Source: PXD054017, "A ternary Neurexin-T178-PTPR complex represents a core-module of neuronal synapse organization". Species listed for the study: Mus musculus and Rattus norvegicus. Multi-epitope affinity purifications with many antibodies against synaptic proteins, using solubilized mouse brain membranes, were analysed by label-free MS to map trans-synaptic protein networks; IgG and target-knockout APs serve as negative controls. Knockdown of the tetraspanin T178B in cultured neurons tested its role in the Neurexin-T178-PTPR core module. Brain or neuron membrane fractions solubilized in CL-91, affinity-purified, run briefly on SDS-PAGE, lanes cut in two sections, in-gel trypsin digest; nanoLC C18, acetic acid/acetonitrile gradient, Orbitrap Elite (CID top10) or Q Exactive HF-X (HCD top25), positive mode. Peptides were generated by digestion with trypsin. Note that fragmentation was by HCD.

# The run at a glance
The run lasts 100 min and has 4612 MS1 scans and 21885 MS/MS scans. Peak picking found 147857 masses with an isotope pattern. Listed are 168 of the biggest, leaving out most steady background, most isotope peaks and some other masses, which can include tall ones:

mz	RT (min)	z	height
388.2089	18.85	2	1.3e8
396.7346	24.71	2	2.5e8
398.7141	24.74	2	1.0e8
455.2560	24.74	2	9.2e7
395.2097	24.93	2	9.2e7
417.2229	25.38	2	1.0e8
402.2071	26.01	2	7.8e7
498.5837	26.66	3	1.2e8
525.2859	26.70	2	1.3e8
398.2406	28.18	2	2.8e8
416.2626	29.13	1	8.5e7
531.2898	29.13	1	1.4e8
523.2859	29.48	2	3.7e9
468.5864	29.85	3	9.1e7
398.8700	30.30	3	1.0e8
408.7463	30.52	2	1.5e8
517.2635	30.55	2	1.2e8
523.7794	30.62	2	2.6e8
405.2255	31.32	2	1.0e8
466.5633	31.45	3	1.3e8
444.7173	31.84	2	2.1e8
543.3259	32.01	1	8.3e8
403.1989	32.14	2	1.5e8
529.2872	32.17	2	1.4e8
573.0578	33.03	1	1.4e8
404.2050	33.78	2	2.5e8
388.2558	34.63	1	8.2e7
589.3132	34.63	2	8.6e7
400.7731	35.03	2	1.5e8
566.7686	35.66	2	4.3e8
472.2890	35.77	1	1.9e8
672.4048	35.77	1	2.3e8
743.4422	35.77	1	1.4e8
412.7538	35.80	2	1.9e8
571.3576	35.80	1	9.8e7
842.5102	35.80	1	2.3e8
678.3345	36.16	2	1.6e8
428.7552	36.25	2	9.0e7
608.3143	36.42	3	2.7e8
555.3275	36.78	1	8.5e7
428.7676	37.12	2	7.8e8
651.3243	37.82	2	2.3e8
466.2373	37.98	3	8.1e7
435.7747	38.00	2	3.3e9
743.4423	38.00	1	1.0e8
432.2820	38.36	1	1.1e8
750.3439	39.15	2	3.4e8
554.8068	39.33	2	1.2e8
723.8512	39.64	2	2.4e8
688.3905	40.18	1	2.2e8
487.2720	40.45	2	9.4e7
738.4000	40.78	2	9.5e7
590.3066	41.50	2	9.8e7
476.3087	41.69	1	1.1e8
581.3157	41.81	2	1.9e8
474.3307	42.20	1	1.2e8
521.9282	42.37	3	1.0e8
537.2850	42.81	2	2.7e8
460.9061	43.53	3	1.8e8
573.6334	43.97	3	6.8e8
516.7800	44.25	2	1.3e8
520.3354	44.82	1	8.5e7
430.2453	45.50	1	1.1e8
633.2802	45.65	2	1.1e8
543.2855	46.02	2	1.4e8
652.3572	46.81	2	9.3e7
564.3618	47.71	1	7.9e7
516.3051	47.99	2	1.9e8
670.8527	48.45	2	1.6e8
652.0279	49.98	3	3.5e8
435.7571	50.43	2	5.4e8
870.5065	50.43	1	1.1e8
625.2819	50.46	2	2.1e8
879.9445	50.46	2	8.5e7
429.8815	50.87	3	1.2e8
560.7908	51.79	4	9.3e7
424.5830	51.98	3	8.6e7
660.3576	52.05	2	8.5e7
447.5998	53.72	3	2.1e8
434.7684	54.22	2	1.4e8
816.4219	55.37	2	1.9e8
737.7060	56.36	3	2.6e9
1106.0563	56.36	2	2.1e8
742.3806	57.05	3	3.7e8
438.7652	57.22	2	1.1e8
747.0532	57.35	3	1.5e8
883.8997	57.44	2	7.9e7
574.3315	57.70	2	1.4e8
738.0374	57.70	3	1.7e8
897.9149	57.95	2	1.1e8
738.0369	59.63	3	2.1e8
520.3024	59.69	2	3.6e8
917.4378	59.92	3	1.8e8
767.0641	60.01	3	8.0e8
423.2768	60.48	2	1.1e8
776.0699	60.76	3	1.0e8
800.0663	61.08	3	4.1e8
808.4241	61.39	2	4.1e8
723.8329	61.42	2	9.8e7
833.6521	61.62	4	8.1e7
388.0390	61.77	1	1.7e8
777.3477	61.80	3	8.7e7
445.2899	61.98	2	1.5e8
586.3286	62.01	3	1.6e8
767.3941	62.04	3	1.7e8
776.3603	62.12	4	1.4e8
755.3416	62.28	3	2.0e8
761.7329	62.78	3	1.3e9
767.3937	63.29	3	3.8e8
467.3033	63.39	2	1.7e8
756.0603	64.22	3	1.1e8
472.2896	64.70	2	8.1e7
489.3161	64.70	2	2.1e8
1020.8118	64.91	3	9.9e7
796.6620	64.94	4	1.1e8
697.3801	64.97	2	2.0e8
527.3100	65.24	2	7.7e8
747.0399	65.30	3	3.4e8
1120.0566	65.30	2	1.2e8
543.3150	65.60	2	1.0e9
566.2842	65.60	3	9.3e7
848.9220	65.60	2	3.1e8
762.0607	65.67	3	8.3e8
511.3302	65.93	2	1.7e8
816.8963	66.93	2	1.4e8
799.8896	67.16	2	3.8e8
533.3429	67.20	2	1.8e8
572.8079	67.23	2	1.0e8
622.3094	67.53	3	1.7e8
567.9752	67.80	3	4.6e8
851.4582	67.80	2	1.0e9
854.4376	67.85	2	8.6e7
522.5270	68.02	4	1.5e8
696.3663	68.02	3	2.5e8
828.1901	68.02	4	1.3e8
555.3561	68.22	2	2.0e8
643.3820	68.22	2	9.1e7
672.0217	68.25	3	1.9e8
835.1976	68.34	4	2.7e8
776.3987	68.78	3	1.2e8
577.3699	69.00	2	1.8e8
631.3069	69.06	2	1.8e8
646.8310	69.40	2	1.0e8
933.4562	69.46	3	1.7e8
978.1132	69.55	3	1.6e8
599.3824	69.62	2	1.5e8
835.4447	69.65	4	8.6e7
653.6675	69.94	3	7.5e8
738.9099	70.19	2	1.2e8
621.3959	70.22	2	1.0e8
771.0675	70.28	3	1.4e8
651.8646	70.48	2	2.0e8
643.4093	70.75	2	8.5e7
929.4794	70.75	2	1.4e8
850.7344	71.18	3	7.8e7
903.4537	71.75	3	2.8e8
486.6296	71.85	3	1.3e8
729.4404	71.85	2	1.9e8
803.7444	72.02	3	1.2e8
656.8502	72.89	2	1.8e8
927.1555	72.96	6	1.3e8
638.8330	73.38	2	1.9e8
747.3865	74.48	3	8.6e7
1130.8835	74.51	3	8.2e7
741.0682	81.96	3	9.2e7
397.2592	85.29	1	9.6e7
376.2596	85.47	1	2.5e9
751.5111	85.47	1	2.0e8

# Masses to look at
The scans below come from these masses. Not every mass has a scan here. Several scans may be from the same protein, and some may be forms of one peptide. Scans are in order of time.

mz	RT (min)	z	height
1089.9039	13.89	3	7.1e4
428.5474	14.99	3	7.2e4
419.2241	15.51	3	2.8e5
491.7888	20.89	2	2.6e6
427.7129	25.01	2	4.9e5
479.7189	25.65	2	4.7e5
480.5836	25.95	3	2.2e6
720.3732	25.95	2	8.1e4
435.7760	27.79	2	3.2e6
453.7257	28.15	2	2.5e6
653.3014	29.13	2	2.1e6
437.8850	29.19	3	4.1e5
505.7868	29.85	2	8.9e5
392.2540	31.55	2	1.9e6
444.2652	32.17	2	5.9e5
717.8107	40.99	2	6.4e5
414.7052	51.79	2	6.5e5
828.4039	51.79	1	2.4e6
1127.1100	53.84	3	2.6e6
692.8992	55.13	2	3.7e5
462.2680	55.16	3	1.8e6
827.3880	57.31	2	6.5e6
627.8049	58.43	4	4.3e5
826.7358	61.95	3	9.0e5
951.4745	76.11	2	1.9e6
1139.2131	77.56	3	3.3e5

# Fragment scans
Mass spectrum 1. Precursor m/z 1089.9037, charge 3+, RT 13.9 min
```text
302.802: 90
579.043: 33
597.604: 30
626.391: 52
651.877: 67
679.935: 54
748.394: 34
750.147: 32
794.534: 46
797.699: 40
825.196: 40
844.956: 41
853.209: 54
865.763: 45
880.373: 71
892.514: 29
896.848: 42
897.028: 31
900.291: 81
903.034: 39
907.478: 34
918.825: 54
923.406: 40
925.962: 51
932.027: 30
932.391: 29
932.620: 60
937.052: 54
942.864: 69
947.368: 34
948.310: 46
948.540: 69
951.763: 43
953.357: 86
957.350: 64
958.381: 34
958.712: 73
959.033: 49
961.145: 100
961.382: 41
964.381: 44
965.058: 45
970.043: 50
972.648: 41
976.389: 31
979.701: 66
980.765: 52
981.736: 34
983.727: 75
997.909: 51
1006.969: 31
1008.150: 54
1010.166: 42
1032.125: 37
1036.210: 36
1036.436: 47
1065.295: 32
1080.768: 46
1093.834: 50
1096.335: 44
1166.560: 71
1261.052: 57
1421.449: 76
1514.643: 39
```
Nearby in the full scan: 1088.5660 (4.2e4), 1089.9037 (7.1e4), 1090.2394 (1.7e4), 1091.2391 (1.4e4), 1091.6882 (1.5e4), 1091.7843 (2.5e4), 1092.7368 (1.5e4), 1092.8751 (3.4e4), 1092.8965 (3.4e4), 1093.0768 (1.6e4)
Peaks accounted for: -
Match: unknown

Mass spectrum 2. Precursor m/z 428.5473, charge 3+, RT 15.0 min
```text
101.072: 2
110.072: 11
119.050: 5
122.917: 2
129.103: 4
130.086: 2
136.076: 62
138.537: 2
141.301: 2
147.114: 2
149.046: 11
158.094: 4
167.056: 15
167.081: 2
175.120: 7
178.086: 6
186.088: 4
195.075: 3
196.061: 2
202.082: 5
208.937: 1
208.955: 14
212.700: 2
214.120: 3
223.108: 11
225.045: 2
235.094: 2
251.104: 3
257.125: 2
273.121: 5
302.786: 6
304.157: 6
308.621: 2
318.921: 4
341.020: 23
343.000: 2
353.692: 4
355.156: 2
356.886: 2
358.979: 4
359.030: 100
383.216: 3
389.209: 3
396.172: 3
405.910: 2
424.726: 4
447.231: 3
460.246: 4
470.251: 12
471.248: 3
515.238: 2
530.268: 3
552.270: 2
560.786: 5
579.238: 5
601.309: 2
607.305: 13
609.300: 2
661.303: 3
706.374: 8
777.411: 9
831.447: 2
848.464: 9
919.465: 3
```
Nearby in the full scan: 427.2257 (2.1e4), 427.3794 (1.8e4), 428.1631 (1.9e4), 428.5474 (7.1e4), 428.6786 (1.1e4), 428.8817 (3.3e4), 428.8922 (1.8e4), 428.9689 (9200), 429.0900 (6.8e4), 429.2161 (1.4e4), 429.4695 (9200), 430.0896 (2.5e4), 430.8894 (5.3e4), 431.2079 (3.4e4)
Peaks accounted for: 110.072 Imm-H | 136.076 Imm-Y | 158.094 y1-NH3+ | 175.120 y1+ | 214.120 internal-AAA | 223.108 a2+ | 251.104 b2+ | 257.125 internal-NAA | 273.121 internal-SNA | 304.157 y5++ | 353.692 y6++ | 383.216 y3+ | 389.209 y7++ | 424.726 y8++ | 460.246 y9++ | 470.251 y4+ | 552.270 y11-NH3++ | 560.786 y11++ | 607.305 y5+ | 706.374 y6+ | 777.411 y7+ | 848.464 y8+
Match: YSNAAAVHSAHR (99%)
Protein: Transmembrane protein 163 (Tmem163, A9CMA6, Rattus norvegicus)

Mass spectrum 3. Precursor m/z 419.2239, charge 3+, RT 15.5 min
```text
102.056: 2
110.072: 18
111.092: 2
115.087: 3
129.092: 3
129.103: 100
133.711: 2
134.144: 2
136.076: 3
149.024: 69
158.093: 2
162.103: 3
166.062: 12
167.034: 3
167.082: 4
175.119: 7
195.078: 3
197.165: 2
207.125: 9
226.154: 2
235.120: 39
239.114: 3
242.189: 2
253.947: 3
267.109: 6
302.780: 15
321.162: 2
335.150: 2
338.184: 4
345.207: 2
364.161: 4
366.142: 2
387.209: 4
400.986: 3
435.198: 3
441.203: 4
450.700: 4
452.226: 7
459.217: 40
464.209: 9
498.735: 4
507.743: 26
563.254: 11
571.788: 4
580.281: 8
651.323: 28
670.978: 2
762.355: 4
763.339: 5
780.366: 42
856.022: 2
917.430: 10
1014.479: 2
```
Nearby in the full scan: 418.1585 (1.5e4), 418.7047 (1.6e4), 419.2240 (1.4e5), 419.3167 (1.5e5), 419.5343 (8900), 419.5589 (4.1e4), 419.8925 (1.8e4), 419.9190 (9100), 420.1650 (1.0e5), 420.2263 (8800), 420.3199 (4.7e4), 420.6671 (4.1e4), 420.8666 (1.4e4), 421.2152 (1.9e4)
Peaks accounted for: 102.056 Imm-E | 110.072 Imm-H | 136.076 Imm-Y | 158.093 y1-NH3+ | 175.119 y1+ | 207.125 internal-PH-CO | 226.154 internal-KP | 235.120 internal-PH | 239.114 internal-HE-CO | 242.189 b2+ | 267.109 internal-HE | 338.184 y2+ | 364.161 internal-PHE | 435.198 y3-NH3+ | 450.700 y7-NH3++ | 452.226 y3+ | 459.217 y7++ | 498.735 y8-H2O++ | 507.743 y8++ | 563.254 y4-NH3+ | 571.788 y9++ | 580.281 y4+ | 651.323 y5+ | 762.355 y6-H2O+ | 763.339 y6-NH3+ | 780.366 y6+ | 917.430 y7+ | 1014.479 y8+
Match: LKPHEAQNYR (99%)
Protein: Transmembrane protein 163 (Tmem163, A9CMA6, Rattus norvegicus)

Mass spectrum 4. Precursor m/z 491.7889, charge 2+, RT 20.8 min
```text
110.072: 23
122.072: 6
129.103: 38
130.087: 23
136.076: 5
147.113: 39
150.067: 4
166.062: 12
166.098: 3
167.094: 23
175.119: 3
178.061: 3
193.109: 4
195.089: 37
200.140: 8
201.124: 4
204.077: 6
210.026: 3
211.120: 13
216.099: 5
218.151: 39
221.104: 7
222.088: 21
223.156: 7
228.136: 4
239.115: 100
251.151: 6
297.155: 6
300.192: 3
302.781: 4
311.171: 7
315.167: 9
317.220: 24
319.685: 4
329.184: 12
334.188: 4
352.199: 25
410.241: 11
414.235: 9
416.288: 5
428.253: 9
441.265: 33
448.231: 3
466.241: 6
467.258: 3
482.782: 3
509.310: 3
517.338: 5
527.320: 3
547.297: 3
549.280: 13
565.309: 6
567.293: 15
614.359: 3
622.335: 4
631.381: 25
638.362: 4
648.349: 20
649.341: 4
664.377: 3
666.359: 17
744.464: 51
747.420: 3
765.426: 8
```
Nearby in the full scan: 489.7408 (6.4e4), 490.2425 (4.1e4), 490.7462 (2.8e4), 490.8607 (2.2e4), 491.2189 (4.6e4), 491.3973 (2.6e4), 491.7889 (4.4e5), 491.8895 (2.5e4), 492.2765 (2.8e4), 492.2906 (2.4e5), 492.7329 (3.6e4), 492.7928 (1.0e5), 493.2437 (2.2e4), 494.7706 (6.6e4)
Peaks accounted for: 110.072 Imm-H | 129.103 y1-H2O+ | 130.087 y1-NH3+ | 147.113 y1+ | 200.140 y2-H2O+ | 201.124 y2-NH3+ | 211.120 a2+ | 216.099 internal-NT | 218.151 y2+ | 221.104 b2-H2O+ | 223.156 internal-HI-CO | 228.136 internal-IN | 239.115 b2+ | 251.151 internal-HI | 297.155 internal-NTV-H2O | 300.192 y3-NH3+ | 311.171 internal-INT-H2O | 315.167 internal-NTV | 317.220 y3+ | 329.184 internal-INT | 334.188 b3-H2O+ | 352.199 b3+ | 414.235 internal-NTVV | 416.288 y4+ | 428.253 internal-INTV | 441.265 y8++ | 448.231 b4-H2O+ | 466.241 b4+ | 482.782 precursor-H2O++ | 517.338 y5+ | 549.280 b5-H2O+ | 567.293 b5+ | 614.359 y6-NH3+ | 631.381 y6+ | 638.362 a6+ | 648.349 b6-H2O+ | 666.359 b6+ | 744.464 y7+ | 747.420 b7-H2O+ | 765.426 b7+
Match: THINTVVAK (99%)
Protein: Reticulon (Rtn1, A3QM89, Mus musculus)

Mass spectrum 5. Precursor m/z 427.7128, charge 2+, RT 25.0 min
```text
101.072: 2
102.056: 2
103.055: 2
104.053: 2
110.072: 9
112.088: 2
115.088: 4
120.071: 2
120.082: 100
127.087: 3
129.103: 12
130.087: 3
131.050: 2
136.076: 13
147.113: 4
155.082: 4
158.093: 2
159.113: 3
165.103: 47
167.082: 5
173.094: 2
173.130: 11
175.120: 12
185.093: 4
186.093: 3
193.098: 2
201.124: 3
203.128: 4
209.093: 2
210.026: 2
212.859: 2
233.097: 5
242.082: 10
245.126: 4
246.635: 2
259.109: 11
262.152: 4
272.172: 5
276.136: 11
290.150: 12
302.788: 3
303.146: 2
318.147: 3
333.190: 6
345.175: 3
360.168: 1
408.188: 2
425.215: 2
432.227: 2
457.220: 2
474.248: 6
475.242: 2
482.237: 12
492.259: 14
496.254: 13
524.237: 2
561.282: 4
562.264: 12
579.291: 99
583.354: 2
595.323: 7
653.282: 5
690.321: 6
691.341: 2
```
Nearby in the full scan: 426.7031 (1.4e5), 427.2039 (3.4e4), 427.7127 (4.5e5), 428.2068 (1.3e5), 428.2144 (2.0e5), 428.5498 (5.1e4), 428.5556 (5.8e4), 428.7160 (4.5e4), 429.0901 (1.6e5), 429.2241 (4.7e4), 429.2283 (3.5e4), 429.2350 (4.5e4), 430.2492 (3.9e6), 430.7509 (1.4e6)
Peaks accounted for: 101.072 Imm-Q | 112.088 Imm-R-NH3 | 120.082 Imm-F | 127.087 internal-PG-CO | 136.076 Imm-Y | 155.082 internal-PG | 245.126 y2-NH3+ | 259.109 b2-NH3+ | 262.152 y2+ | 276.136 b2+ | 290.150 y5++ | 318.147 internal-PGY | 345.175 y6-H2O++ | 408.188 y3-NH3+ | 425.215 y3+ | 474.248 internal-PGYR | 482.237 y4+ | 561.282 y5-H2O+ | 562.264 y5-NH3+ | 579.291 y5+ | 690.321 y6-NH3+
Match: FQPGYRS (75%) or something unlisted (25%)
Protein: Mitogen-activated protein kinase 1 (Mapk1, P63085, Mus musculus), if the peptide is right

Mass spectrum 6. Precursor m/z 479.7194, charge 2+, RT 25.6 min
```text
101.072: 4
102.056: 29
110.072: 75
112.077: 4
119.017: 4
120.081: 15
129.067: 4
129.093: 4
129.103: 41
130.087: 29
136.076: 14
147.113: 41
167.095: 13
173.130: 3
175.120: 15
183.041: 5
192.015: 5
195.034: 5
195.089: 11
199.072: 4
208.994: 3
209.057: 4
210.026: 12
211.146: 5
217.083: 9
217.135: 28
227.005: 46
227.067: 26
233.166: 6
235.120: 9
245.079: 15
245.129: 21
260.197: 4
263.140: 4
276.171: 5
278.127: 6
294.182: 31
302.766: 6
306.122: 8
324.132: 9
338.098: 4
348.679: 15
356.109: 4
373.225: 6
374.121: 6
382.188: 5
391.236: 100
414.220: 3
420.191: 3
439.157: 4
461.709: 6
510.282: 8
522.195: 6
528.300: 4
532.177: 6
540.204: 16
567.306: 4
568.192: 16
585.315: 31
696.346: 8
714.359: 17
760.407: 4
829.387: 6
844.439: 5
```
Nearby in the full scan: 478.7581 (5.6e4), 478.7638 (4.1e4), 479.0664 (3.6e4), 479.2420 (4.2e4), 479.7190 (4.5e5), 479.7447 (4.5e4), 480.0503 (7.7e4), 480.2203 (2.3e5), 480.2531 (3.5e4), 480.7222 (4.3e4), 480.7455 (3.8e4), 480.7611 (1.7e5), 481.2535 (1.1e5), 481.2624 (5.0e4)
Peaks accounted for: 102.056 a1+ | 110.072 Imm-H | 120.081 Imm-F | 129.103 y1-H2O+ | 130.087 y1-NH3+ | 147.113 y1+ | 167.095 internal-GH-CO | 195.089 internal-GH | 217.083 a2+ | 217.135 internal-PF-CO | 227.067 b2-H2O+ | 235.120 internal-HP | 245.079 b2+ | 245.129 internal-PF | 276.171 y2-H2O+ | 294.182 y2+ | 306.122 internal-EGH-H2O | 324.132 internal-EGH | 348.679 y6-H2O++ | 356.109 b3-H2O+ | 373.225 y3-H2O+ | 374.121 b3+ | 382.188 internal-HPF | 391.236 y3+ | 439.157 internal-DEGH | 510.282 y4-H2O+ | 528.300 y4+ | 585.315 y5+ | 696.346 y6-H2O+ | 714.359 y6+ | 829.387 y7+
Match: [Formyl]-TDEGHPFK (90%)
Protein: Reticulon (Rtn1, A3QM89, Mus musculus)

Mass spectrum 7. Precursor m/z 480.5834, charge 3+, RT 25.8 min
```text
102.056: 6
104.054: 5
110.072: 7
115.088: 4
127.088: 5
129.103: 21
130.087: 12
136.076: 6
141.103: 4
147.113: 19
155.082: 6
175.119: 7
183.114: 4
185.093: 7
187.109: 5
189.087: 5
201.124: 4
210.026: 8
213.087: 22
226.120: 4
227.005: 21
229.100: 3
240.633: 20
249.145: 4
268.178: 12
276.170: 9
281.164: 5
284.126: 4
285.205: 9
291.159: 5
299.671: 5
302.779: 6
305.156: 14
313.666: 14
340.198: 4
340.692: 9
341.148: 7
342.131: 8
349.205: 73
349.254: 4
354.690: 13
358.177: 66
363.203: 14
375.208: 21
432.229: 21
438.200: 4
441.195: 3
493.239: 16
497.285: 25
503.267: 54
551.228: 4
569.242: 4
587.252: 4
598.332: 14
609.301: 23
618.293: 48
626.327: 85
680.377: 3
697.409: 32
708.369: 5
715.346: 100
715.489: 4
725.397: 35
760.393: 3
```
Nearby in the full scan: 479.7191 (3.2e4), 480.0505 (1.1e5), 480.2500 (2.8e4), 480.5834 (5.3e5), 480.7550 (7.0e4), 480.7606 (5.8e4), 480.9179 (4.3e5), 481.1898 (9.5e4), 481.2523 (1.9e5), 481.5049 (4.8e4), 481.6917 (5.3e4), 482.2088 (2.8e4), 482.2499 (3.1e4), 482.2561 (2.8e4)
Peaks accounted for: 102.056 Imm-E | 104.054 Imm-M | 127.088 internal-GP-CO | 129.103 y1-H2O+ | 130.087 y1-NH3+ | 147.113 y1+ | 155.082 internal-GP | 185.093 internal-PD-CO | 213.087 internal-PD | 226.120 internal-AGP | 229.100 internal-PM | 240.633 b4-NH3++ | 249.145 b4++ | 268.178 b2-NH3+ | 284.126 internal-PDA | 285.205 b2+ | 305.156 b5-NH3++ | 313.666 b5++ | 341.148 internal-PDAG | 342.131 internal-PDE | 354.690 b6-NH3++ | 358.177 y7++ | 363.203 b6++ | 375.208 y3+ | 432.229 y4+ | 438.200 internal-PDAGP | 497.285 b4+ | 503.267 y5+ | 569.242 internal-PDAGPM | 598.332 a5+ | 609.301 b5-NH3+ | 618.293 y6+ | 626.327 b5+ | 708.369 b6-NH3+ | 715.346 y7+ | 725.397 b6+
Match: KRPDEVPDAGPMK (99%)
Protein: Neuroplastin (Nptn, P97546, Rattus norvegicus)

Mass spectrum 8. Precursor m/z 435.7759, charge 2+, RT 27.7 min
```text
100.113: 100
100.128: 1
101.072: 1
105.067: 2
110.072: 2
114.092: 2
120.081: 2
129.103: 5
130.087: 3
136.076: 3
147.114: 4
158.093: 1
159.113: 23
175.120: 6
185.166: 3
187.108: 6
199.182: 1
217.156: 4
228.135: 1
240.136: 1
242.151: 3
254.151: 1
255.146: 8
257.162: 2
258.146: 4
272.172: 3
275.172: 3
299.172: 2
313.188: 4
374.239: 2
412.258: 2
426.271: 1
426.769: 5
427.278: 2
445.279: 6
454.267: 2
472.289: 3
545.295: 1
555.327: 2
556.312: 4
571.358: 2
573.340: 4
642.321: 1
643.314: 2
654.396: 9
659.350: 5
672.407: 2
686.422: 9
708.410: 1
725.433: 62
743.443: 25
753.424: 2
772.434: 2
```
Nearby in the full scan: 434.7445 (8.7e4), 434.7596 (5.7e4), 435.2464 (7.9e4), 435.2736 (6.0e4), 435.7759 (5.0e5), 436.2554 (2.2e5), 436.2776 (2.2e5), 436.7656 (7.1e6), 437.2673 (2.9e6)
Peaks accounted for: 101.072 Imm-Q | 129.103 y1-H2O+ | 130.087 y1-NH3+ | 147.114 y1+ | 242.151 b2+ | 313.188 b3+ | 426.271 b4+ | 426.769 precursor-H2O++ | 445.279 y4+
Match: IQALNALK (90%)
Protein: Armadillo repeat-containing protein 12 (Armc12, Q80X86, Mus musculus)

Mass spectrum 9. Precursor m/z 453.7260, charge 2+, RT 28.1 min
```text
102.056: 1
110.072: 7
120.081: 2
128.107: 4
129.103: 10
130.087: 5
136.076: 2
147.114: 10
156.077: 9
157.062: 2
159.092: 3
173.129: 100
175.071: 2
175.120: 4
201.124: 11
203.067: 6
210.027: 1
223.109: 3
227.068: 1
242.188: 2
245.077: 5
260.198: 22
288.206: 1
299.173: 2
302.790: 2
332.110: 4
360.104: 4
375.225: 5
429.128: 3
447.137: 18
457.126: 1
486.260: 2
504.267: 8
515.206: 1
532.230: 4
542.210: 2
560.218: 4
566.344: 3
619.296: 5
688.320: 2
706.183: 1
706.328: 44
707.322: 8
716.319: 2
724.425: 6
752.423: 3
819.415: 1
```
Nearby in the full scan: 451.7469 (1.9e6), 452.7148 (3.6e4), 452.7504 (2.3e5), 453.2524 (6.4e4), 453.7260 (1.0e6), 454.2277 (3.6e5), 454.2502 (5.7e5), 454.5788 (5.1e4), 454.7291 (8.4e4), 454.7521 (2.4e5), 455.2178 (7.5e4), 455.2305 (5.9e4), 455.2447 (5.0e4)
Peaks accounted for: 102.056 Imm-E | 129.103 y1-H2O+ | 130.087 y1-NH3+ | 147.114 y1+ | 173.129 a2+ | 175.071 internal-SD-CO | 201.124 b2+ | 203.067 internal-SD | 227.068 internal-DE-H2O | 242.188 y2-H2O+ | 245.077 internal-DE | 260.198 y2+ | 332.110 internal-SDE | 360.104 internal-DED | 375.225 y3+ | 447.137 internal-SDED | 486.260 y4-H2O+ | 504.267 y4+ | 532.230 b5+ | 619.296 y5+ | 688.320 y6-H2O+ | 706.328 y6+ | 819.415 y7+
Match: SLSDEDLK (99%)
Protein: Pleckstrin and Sec7 domain containing 3 (Psd3, D4A404, Rattus norvegicus)

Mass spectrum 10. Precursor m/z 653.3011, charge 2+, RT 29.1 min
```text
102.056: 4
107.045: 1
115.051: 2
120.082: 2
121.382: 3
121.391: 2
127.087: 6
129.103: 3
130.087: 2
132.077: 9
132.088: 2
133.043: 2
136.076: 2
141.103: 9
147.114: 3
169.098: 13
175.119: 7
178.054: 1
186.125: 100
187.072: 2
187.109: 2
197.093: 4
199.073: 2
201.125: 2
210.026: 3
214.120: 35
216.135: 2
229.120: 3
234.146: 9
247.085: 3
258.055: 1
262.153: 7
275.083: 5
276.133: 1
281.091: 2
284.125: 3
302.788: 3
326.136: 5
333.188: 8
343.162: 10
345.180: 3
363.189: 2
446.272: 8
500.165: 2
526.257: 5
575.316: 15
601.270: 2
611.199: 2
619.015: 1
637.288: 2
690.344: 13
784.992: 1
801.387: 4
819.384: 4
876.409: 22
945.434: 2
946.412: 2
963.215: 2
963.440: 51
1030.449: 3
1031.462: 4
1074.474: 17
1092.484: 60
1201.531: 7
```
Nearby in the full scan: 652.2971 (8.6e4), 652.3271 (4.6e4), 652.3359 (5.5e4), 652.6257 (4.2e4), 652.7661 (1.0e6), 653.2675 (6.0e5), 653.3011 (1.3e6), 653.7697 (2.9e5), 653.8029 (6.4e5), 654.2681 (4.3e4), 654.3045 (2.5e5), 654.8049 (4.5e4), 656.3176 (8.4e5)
Peaks accounted for: 102.056 Imm-E | 175.119 y1+ | 186.125 a2+ | 187.072 internal-GE | 197.093 b2-NH3+ | 201.125 internal-VE-CO | 214.120 b2+ | 229.120 internal-VE | 262.153 y2+ | 326.136 b3-NH3+ | 333.188 y3+ | 343.162 b3+ | 446.272 y4+ | 575.316 y5+ | 690.344 y6+ | 819.384 y7+ | 876.409 y8+ | 945.434 y9-H2O+ | 946.412 y9-NH3+ | 963.440 y9+ | 1074.474 y10-H2O+ | 1092.484 y10+
Match: NVESGEDELASR (99%)
Protein: a variant or close relative of Serine/threonine-protein phosphatase PGAM5, mitochondrial (Pgam5, Q562B5, Rattus norvegicus)

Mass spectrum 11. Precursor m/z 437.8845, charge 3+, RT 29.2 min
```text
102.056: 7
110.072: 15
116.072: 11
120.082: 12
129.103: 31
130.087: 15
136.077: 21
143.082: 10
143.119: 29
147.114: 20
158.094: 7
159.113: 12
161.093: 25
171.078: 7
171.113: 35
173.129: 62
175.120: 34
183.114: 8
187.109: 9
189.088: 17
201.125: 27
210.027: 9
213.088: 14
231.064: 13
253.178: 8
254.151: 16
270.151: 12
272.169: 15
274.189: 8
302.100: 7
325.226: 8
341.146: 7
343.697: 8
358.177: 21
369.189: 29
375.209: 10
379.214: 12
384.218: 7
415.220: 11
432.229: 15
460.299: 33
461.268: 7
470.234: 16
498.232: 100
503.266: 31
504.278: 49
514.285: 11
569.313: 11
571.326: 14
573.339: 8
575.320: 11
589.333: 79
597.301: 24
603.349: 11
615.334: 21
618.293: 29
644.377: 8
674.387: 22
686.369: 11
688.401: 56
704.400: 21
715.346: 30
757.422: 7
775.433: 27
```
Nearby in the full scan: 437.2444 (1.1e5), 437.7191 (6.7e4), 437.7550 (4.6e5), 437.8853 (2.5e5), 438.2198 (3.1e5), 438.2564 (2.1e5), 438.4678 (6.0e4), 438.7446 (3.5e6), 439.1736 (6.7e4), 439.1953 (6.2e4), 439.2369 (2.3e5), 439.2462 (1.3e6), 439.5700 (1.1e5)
Relative to scan 7, the neutral mass is about 128.10 Da lighter. Shared peaks include that scan's y1+, y3+, y4+, y5+, y6+, y7+ and y7++. Moved by the same mass: that scan's b4+ to 369.189 (b3+ here), b5+ to 498.232 (b4+ here), b6+ to 597.301 (b5+ here).
Peaks accounted for: 102.056 Imm-E | 129.103 y1-H2O+ | 130.087 y1-NH3+ | 147.114 y1+ | 341.146 internal-PDAG | 358.177 y7++ | 369.189 b3+ | 375.209 y3+ | 432.229 y4+ | 470.234 a4+ | 498.232 b4+ | 503.266 y5+ | 597.301 b5+ | 618.293 y6+ | 715.346 y7+
Match: RPDEVPDAGPMK (99%)
Protein: Neuroplastin (Nptn, P97546, Rattus norvegicus)

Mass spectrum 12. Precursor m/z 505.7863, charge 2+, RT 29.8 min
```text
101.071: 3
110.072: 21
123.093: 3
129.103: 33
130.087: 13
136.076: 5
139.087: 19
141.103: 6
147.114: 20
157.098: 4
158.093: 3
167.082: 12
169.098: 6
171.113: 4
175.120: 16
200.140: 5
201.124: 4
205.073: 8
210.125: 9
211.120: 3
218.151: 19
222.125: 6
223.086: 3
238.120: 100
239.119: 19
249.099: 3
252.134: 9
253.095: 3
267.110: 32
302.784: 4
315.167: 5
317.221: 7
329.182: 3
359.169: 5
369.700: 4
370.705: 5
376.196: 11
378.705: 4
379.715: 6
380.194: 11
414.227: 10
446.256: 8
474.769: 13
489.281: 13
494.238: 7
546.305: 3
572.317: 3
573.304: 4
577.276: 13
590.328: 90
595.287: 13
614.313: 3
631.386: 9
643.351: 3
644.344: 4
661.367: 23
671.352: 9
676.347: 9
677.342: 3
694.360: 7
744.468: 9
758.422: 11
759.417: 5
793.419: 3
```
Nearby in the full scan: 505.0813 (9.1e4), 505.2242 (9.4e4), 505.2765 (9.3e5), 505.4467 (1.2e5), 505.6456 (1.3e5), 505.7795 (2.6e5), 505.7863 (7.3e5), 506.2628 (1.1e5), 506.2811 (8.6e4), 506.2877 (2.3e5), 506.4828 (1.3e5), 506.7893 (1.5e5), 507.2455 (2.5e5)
Compared with scan 4, this peptide measures about 27.99 Da heavier. Recurring here: scan 4's y1+, y2+, y3+, y6+ and y7+. Moved by the same mass: scan 4's b2+ to 267.110, b3+ to 380.194, b4+ to 494.238, b5+ to 595.287, b6+ to 694.360.
Peaks accounted for: 110.072 Imm-H | 129.103 y1-H2O+ | 130.087 y1-NH3+ | 147.114 y1+ | 200.140 y2-H2O+ | 201.124 y2-NH3+ | 218.151 y2+ | 249.099 b2-H2O+ | 267.110 b2+ | 315.167 internal-NTV | 317.221 y3+ | 329.182 internal-INT | 380.194 b3+ | 494.238 b4+ | 577.276 b5-H2O+ | 595.287 b5+ | 631.386 y6+ | 676.347 b6-H2O+ | 694.360 b6+ | 744.468 y7+ | 793.419 b7+
Match: [Formyl]-THINTVVAK (90%)
Protein: Reticulon (Rtn1, A3QM89, Mus musculus)

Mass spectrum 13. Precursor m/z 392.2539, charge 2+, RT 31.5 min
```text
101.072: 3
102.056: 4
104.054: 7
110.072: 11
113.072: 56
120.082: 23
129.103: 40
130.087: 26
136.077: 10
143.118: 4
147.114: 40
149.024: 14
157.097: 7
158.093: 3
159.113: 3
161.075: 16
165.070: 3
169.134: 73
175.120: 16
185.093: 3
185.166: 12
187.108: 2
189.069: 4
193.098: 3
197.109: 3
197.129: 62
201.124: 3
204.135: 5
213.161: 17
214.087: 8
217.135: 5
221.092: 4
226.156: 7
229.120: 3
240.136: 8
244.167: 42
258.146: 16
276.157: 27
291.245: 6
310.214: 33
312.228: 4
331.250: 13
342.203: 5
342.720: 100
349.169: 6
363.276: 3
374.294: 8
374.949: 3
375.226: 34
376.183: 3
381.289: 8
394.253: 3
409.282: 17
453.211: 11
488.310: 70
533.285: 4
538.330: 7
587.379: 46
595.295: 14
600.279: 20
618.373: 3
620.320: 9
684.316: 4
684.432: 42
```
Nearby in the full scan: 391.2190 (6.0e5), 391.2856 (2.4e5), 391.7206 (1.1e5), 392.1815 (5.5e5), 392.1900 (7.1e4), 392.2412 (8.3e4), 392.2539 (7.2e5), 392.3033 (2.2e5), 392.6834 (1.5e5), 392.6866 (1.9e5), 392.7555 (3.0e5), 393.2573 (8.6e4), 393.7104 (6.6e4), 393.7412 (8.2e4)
Peaks accounted for: 102.056 Imm-E | 129.103 y1-H2O+ | 130.087 y1-NH3+ | 147.114 y1+ | 169.134 a2+ | 185.166 internal-VI-CO | 197.129 b2+ | 201.124 internal-VE-CO | 213.161 internal-VI | 229.120 internal-VE | 258.146 y2-H2O+ | 276.157 y2+ | 310.214 internal-PVI | 312.228 internal-VIV | 342.203 internal-IVE | 342.720 y6++ | 375.226 y3+ | 381.289 a4+ | 409.282 b4+ | 488.310 y4+ | 538.330 internal-PVIVE | 587.379 y5+ | 684.432 y6+
Match: VPVIVEK (95%)
Protein: Gamma-aminobutyric acid receptor-associated protein-like 2 (Gabarapl2, P60521, Mus musculus) (or a close relative)

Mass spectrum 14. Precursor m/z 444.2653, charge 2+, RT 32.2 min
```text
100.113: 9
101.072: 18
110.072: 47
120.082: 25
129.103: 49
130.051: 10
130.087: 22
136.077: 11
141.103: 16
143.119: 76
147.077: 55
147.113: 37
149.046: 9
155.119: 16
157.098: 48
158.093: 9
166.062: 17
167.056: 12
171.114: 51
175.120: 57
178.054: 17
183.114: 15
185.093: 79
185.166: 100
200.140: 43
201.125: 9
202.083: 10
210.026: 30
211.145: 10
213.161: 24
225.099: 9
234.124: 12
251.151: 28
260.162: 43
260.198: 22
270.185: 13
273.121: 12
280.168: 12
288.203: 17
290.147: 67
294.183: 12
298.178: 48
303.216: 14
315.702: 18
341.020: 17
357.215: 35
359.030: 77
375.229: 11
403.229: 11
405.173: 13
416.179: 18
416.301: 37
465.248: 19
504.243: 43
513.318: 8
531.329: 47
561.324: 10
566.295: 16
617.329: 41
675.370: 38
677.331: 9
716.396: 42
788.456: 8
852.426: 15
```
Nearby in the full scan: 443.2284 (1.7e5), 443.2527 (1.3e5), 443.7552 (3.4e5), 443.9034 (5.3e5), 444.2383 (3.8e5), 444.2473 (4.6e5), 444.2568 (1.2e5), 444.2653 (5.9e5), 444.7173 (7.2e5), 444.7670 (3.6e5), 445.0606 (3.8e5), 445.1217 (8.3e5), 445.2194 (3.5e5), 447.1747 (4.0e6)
Peaks accounted for: 129.103 y1-H2O+ | 130.087 y1-NH3+ | 147.113 y1+ | 185.166 a2+ | 213.161 b2+ | 260.198 y2+ | 357.215 y3-H2O+ | 375.229 y3+ | 561.324 y5+ | 675.370 y6+ | 788.456 y7+
Match: VINSVDIK (90%)
Protein: WD repeat-containing protein 1 (Wdr1, Q5RKI0, Rattus norvegicus)

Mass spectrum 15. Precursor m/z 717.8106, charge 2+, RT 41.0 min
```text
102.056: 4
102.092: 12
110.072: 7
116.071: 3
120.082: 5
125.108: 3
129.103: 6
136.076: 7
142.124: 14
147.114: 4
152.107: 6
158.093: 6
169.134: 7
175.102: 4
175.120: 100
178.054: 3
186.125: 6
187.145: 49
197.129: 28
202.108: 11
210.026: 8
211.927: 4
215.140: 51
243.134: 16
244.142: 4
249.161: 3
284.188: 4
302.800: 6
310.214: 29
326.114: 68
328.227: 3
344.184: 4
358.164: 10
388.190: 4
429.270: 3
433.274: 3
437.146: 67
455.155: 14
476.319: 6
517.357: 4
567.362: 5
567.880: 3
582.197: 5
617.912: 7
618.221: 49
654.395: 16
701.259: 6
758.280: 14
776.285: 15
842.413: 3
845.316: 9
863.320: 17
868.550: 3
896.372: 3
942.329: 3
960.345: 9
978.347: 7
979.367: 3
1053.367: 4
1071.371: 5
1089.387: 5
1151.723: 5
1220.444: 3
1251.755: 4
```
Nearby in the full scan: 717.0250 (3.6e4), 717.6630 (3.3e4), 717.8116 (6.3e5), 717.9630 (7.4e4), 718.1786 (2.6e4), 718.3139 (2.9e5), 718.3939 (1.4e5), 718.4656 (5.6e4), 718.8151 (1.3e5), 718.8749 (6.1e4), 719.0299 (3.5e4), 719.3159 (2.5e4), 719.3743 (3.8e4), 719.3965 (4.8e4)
Peaks accounted for: 102.056 Imm-E | 136.076 Imm-Y | 158.093 y1-NH3+ | 175.120 y1+ | 187.145 a2+ | 197.129 b2-H2O+ | 215.140 b2+ | 243.134 internal-LE | 310.214 b3-H2O+ | 326.114 y2+ | 328.227 b3+ | 344.184 internal-TLE | 358.164 internal-LED | 437.146 y3-H2O+ | 455.155 y3+ | 618.221 y4+ | 701.259 y5-H2O+ | 758.280 y6-H2O+ | 776.285 y6+ | 845.316 y7-H2O+ | 863.320 y7+ | 960.345 y8-H2O+ | 978.347 y8+ | 1089.387 y9-H2O+
Match: LTLEDSGTYEC[Trioxidation]R (90%)
Protein: Neuroplastin (Nptn, P97546, Rattus norvegicus)

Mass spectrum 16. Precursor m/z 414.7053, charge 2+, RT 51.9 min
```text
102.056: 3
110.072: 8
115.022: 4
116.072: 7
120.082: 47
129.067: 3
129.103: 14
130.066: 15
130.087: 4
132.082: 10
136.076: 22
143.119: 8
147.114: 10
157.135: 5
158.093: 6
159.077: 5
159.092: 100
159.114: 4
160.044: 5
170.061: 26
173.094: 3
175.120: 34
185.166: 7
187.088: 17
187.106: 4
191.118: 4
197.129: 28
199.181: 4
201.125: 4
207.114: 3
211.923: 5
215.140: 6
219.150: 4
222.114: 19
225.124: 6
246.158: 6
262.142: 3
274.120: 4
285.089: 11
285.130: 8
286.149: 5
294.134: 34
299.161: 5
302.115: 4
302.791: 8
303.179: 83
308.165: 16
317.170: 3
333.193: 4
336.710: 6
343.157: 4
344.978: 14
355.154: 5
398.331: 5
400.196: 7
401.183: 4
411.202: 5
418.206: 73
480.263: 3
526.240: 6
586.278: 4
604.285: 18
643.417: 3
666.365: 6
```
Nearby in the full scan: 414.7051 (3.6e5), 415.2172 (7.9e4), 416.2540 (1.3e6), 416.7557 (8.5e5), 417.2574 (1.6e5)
Peaks accounted for: 129.067 internal-GA | 158.093 y1-NH3+ | 159.092 Imm-W | 175.120 y1+ | 197.129 a2+ | 207.114 b2-H2O+ | 225.124 b2+ | 246.158 y2+ | 274.120 internal-WD-CO | 286.149 y3-NH3+ | 294.134 y5-NH3++ | 302.115 internal-WD | 303.179 y3+ | 400.196 y4-H2O+ | 401.183 y4-NH3+ | 411.202 b3+ | 418.206 y4+ | 586.278 y5-H2O+ | 604.285 y5+
Match: [Gln->pyro-Glu]-QLWDGAR (99%)
Protein: Neuroplastin (Nptn, P97546, Rattus norvegicus) (or a close relative)

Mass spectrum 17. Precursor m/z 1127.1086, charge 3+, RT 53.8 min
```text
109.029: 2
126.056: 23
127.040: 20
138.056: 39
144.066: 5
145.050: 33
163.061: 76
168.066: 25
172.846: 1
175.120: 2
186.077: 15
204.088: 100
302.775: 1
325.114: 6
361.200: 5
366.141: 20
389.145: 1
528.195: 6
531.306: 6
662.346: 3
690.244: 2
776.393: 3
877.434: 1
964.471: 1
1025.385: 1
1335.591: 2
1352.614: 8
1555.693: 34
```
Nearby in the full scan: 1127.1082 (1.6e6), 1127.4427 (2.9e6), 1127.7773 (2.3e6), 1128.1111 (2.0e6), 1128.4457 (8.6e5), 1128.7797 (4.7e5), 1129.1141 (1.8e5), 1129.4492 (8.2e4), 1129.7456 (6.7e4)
Peaks accounted for: -
Match: no peptide assigned

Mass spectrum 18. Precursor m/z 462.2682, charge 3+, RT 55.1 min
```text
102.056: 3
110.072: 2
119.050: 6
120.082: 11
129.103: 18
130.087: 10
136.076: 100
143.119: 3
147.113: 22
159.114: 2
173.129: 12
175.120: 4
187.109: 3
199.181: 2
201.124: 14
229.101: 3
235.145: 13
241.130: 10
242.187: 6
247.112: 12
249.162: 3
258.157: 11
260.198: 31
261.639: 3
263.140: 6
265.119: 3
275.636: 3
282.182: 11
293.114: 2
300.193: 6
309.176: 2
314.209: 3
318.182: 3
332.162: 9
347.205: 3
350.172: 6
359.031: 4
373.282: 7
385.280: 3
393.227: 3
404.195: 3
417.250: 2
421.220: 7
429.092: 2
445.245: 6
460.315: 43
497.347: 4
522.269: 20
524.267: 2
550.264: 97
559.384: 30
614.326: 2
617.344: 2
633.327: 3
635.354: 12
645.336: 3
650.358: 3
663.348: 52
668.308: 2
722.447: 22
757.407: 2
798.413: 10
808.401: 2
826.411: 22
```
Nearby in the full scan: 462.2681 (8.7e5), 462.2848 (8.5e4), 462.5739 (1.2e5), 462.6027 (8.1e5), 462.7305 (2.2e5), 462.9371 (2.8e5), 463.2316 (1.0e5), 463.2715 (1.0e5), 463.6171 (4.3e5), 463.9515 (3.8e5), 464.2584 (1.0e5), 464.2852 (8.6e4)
Peaks accounted for: 102.056 Imm-E | 129.103 y1-H2O+ | 130.087 y1-NH3+ | 136.076 Imm-Y | 147.113 y1+ | 159.114 internal-VS-CO | 173.129 internal-SI-CO | 187.109 internal-VS | 201.124 internal-SI | 235.145 internal-YV-CO | 241.130 b2-NH3+ | 242.187 y2-H2O+ | 258.157 b2+ | 260.198 y2+ | 263.140 internal-YV | 265.119 internal-YE-CO | 275.636 b4++ | 282.182 internal-VSI-H2O | 293.114 internal-YE | 300.193 internal-VSI | 314.209 internal-SIL | 332.162 internal-YVS-H2O | 350.172 internal-YVS | 373.282 y3+ | 393.227 a3+ | 404.195 b3-NH3+ | 421.220 b3+ | 460.315 y4+ | 522.269 a4+ | 550.264 b4+ | 559.384 y5+ | 635.354 a5+ | 645.336 b5-H2O+ | 663.348 b5+ | 722.447 y6+ | 798.413 a6+ | 808.401 b6-H2O+ | 826.411 b6+
Match: TRYEIYVSILK (99%)
Protein: Pleckstrin and Sec7 domain containing 3 (Psd3, D4A404, Rattus norvegicus)

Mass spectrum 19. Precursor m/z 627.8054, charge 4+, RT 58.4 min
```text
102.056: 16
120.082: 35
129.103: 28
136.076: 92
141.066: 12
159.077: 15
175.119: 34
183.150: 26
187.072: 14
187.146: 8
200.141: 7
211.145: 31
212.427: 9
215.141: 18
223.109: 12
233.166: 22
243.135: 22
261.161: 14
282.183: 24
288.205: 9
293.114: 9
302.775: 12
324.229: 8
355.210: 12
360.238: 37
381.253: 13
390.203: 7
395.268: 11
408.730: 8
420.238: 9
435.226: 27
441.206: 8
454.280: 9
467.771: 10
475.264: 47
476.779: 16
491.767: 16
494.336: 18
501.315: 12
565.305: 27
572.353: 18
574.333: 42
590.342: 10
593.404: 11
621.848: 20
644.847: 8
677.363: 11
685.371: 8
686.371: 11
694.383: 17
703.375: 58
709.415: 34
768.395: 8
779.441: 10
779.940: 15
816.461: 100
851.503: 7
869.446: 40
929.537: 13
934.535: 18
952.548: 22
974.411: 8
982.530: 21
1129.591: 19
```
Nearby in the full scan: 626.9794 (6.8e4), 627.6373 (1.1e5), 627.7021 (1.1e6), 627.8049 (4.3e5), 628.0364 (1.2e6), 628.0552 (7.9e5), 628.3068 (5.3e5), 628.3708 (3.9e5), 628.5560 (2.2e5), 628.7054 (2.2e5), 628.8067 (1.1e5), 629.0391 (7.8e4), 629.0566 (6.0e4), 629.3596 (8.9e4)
Peaks accounted for: 102.056 Imm-E | 120.082 Imm-F | 136.076 Imm-Y | 159.077 a2+ | 175.119 y1+ | 187.072 b2+ | 288.205 y2+ | 355.210 y6++ | 390.203 internal-EIF | 435.226 y7++ | 491.767 y8++ | 501.315 y4+ | 565.305 y9++ | 572.353 y5+ | 621.848 y10++ | 677.363 y11-H2O++ | 686.371 y11++ | 709.415 y6+ | 869.446 y7+ | 974.411 b9+ | 982.530 y8+ | 1129.591 y9+
Match: ADAKQEEDSYEIFIC[Carbamidomethyl]HANVIR (99%)
Protein: Serine/threonine-protein phosphatase PGAM5, mitochondrial (Pgam5, Q562B5, Rattus norvegicus)

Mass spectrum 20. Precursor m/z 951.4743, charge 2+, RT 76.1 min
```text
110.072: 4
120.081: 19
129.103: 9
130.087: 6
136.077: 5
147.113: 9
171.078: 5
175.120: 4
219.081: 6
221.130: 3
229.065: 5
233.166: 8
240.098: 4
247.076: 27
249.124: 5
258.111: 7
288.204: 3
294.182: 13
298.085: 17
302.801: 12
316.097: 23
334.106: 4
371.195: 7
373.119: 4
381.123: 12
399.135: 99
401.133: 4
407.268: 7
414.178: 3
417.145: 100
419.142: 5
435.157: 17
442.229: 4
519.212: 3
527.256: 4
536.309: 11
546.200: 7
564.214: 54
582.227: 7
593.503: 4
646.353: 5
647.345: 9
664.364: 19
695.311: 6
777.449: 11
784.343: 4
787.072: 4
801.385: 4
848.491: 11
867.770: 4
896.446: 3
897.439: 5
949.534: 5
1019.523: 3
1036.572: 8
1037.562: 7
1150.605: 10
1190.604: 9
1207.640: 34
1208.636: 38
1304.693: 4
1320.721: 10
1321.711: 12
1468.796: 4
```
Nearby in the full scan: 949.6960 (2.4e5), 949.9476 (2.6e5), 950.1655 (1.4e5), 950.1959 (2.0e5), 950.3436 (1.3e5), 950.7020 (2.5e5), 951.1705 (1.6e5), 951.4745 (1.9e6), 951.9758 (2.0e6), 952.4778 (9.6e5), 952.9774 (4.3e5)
Peaks accounted for: 120.081 Imm-F | 129.103 y1-H2O+ | 130.087 y1-NH3+ | 147.113 y1+ | 219.081 b2+ | 221.130 internal-TF-CO | 240.098 internal-QE-H2O | 249.124 internal-TF | 258.111 internal-QE | 294.182 y2+ | 316.097 b3-H2O+ | 334.106 b3+ | 371.195 internal-IQE | 407.268 y3+ | 417.145 b4-H2O+ | 435.157 b4+ | 442.229 internal-AIQE | 536.309 y4+ | 564.214 b5-H2O+ | 582.227 b5+ | 646.353 y5-H2O+ | 647.345 y5-NH3+ | 664.364 y5+ | 695.311 b6+ | 777.449 y6+ | 848.491 y7+ | 949.534 y8+ | 1036.572 y9+ | 1150.605 y10+ | 1190.604 y11-NH3+ | 1207.640 y11+ | 1208.636 y11+ isotope | 1320.721 y12+
Match: M[Oxidation]ADTFIGNSTAIQELFK (75%) or something unlisted (25%)

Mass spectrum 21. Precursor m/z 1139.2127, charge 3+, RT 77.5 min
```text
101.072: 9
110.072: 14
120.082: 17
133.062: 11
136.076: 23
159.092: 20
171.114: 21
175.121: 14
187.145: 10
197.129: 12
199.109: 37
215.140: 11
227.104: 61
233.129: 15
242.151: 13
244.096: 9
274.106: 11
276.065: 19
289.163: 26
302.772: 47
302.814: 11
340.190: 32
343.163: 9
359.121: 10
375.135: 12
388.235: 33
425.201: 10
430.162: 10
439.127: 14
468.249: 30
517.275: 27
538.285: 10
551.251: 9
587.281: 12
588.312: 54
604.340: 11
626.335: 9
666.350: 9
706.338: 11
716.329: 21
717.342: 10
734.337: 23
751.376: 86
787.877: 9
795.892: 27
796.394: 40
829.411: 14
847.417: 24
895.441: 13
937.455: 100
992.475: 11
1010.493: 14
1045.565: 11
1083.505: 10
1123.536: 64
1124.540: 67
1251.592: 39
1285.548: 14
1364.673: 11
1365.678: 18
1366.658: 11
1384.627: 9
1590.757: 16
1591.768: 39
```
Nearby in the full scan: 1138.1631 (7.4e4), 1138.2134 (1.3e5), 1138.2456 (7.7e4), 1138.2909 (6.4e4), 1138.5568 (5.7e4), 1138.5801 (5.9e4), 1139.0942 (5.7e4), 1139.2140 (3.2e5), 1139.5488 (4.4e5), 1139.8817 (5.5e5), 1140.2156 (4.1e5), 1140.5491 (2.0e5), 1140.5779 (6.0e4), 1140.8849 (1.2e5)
Peaks accounted for: 101.072 Imm-Q | 120.082 Imm-F | 136.076 Imm-Y | 159.092 Imm-W | 171.114 internal-PT-CO | 175.121 y1+ | 187.145 a2+ | 197.129 b2-H2O+ | 199.109 internal-PT | 215.140 b2+ | 227.104 internal-PE | 242.151 internal-IQ | 244.096 internal-GDA | 274.106 internal-TGD | 276.065 internal-C[Carbamidomethyl]D | 289.163 y2+ | 340.190 internal-PEI | 343.163 internal-EVN | 375.135 internal-C[Carbamidomethyl]DV | 388.235 y3+ | 425.201 internal-PTPE | 439.127 internal-YC[Carbamidomethyl]D | 468.249 internal-PEIQ | 517.275 y4+ | 587.281 b6-H2O+ | 588.312 y5+ | 666.350 internal-PTPEIQ | 706.338 a7+ | 716.329 b7-H2O+ | 734.337 b7+ | 751.376 y6+ | 795.892 y12++ | 796.394 y12++ isotope | 829.411 b8-H2O+ | 847.417 b8+ | 937.455 y7+ | 992.475 b9-H2O+ | 1010.493 b9+ | 1123.536 y8+ | 1124.540 y8+ isotope | 1251.592 y9+ | 1285.548 b11+ | 1364.673 y10+ | 1365.678 y10+ isotope | 1384.627 b12+ | 1590.757 y12+
Match: LTGDAFELYC[Carbamidomethyl]DVVGSPTPEIQWWYAEVNR (99%)
Protein: Neuroplastin (Nptn, P97546, Rattus norvegicus)

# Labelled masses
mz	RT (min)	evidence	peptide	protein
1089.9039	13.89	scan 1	unlabelled	-
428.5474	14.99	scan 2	YSNAAAVHSAHR	Tmem163
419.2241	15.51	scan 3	LKPHEAQNYR	Tmem163
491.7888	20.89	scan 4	THINTVVAK	Rtn1
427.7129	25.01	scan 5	FQPGYRS (uncertain)	Mapk1, if the peptide is right
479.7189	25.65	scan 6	[Formyl]-TDEGHPFK	Rtn1
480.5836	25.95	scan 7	KRPDEVPDAGPMK	Nptn
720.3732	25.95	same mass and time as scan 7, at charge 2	KRPDEVPDAGPMK	Nptn
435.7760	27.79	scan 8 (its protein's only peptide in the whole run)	IQALNALK	Armc12 (rests on one peptide)
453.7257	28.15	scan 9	SLSDEDLK	Psd3
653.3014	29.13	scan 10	NVESGEDELASR	a variant or close relative of Pgam5
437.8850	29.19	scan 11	RPDEVPDAGPMK	Nptn
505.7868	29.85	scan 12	[Formyl]-THINTVVAK	Rtn1
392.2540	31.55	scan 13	VPVIVEK	Gabarapl2 (or a close relative)
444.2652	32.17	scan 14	VINSVDIK	Wdr1
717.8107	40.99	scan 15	LTLEDSGTYEC[Trioxidation]R	Nptn
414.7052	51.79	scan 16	[Gln->pyro-Glu]-QLWDGAR	Nptn (or a close relative)
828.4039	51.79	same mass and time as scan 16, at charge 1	[Gln->pyro-Glu]-QLWDGAR	Nptn (or a close relative)
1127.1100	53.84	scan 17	unlabelled	-
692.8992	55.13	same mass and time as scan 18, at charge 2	TRYEIYVSILK	Psd3
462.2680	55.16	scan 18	TRYEIYVSILK	Psd3
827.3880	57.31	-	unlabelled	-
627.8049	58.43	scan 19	ADAKQEEDSYEIFIC[Carbamidomethyl]HANVIR	Pgam5
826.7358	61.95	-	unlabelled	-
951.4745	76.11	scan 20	M[Oxidation]ADTFIGNSTAIQELFK (uncertain)	-
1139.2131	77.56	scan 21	LTGDAFELYC[Carbamidomethyl]DVVGSPTPEIQWWYAEVNR	Nptn

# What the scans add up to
- Scans 2 and 3: 2 peptides of Transmembrane protein 163 (Tmem163, A9CMA6, Rattus norvegicus). These scans cover residues 75-84 and 138-149 of its 288 residues.
- Scans 4, 6 and 12: 2 peptides of Reticulon (Rtn1, A3QM89, Mus musculus). These scans cover residues 128-135 and 232-240 of its 253 residues.
- Scans 7, 11, 15, 16 and 21: 5 peptides of Neuroplastin (Nptn, P97546, Rattus norvegicus). These scans cover residues 43-71, 77-83, 106-117 and 363-375 of its 393 residues. 1 of the peptides could also come from a close relative.
- Scans 9 and 18: 2 peptides of Pleckstrin and Sec7 domain containing 3 (Psd3, D4A404, Rattus norvegicus). These scans cover residues 164-171 and 307-317 of its 376 residues.
- Scans 10 and 19: 2 peptides of Serine/threonine-protein phosphatase PGAM5, mitochondrial (Pgam5, Q562B5, Rattus norvegicus) or of its close relatives.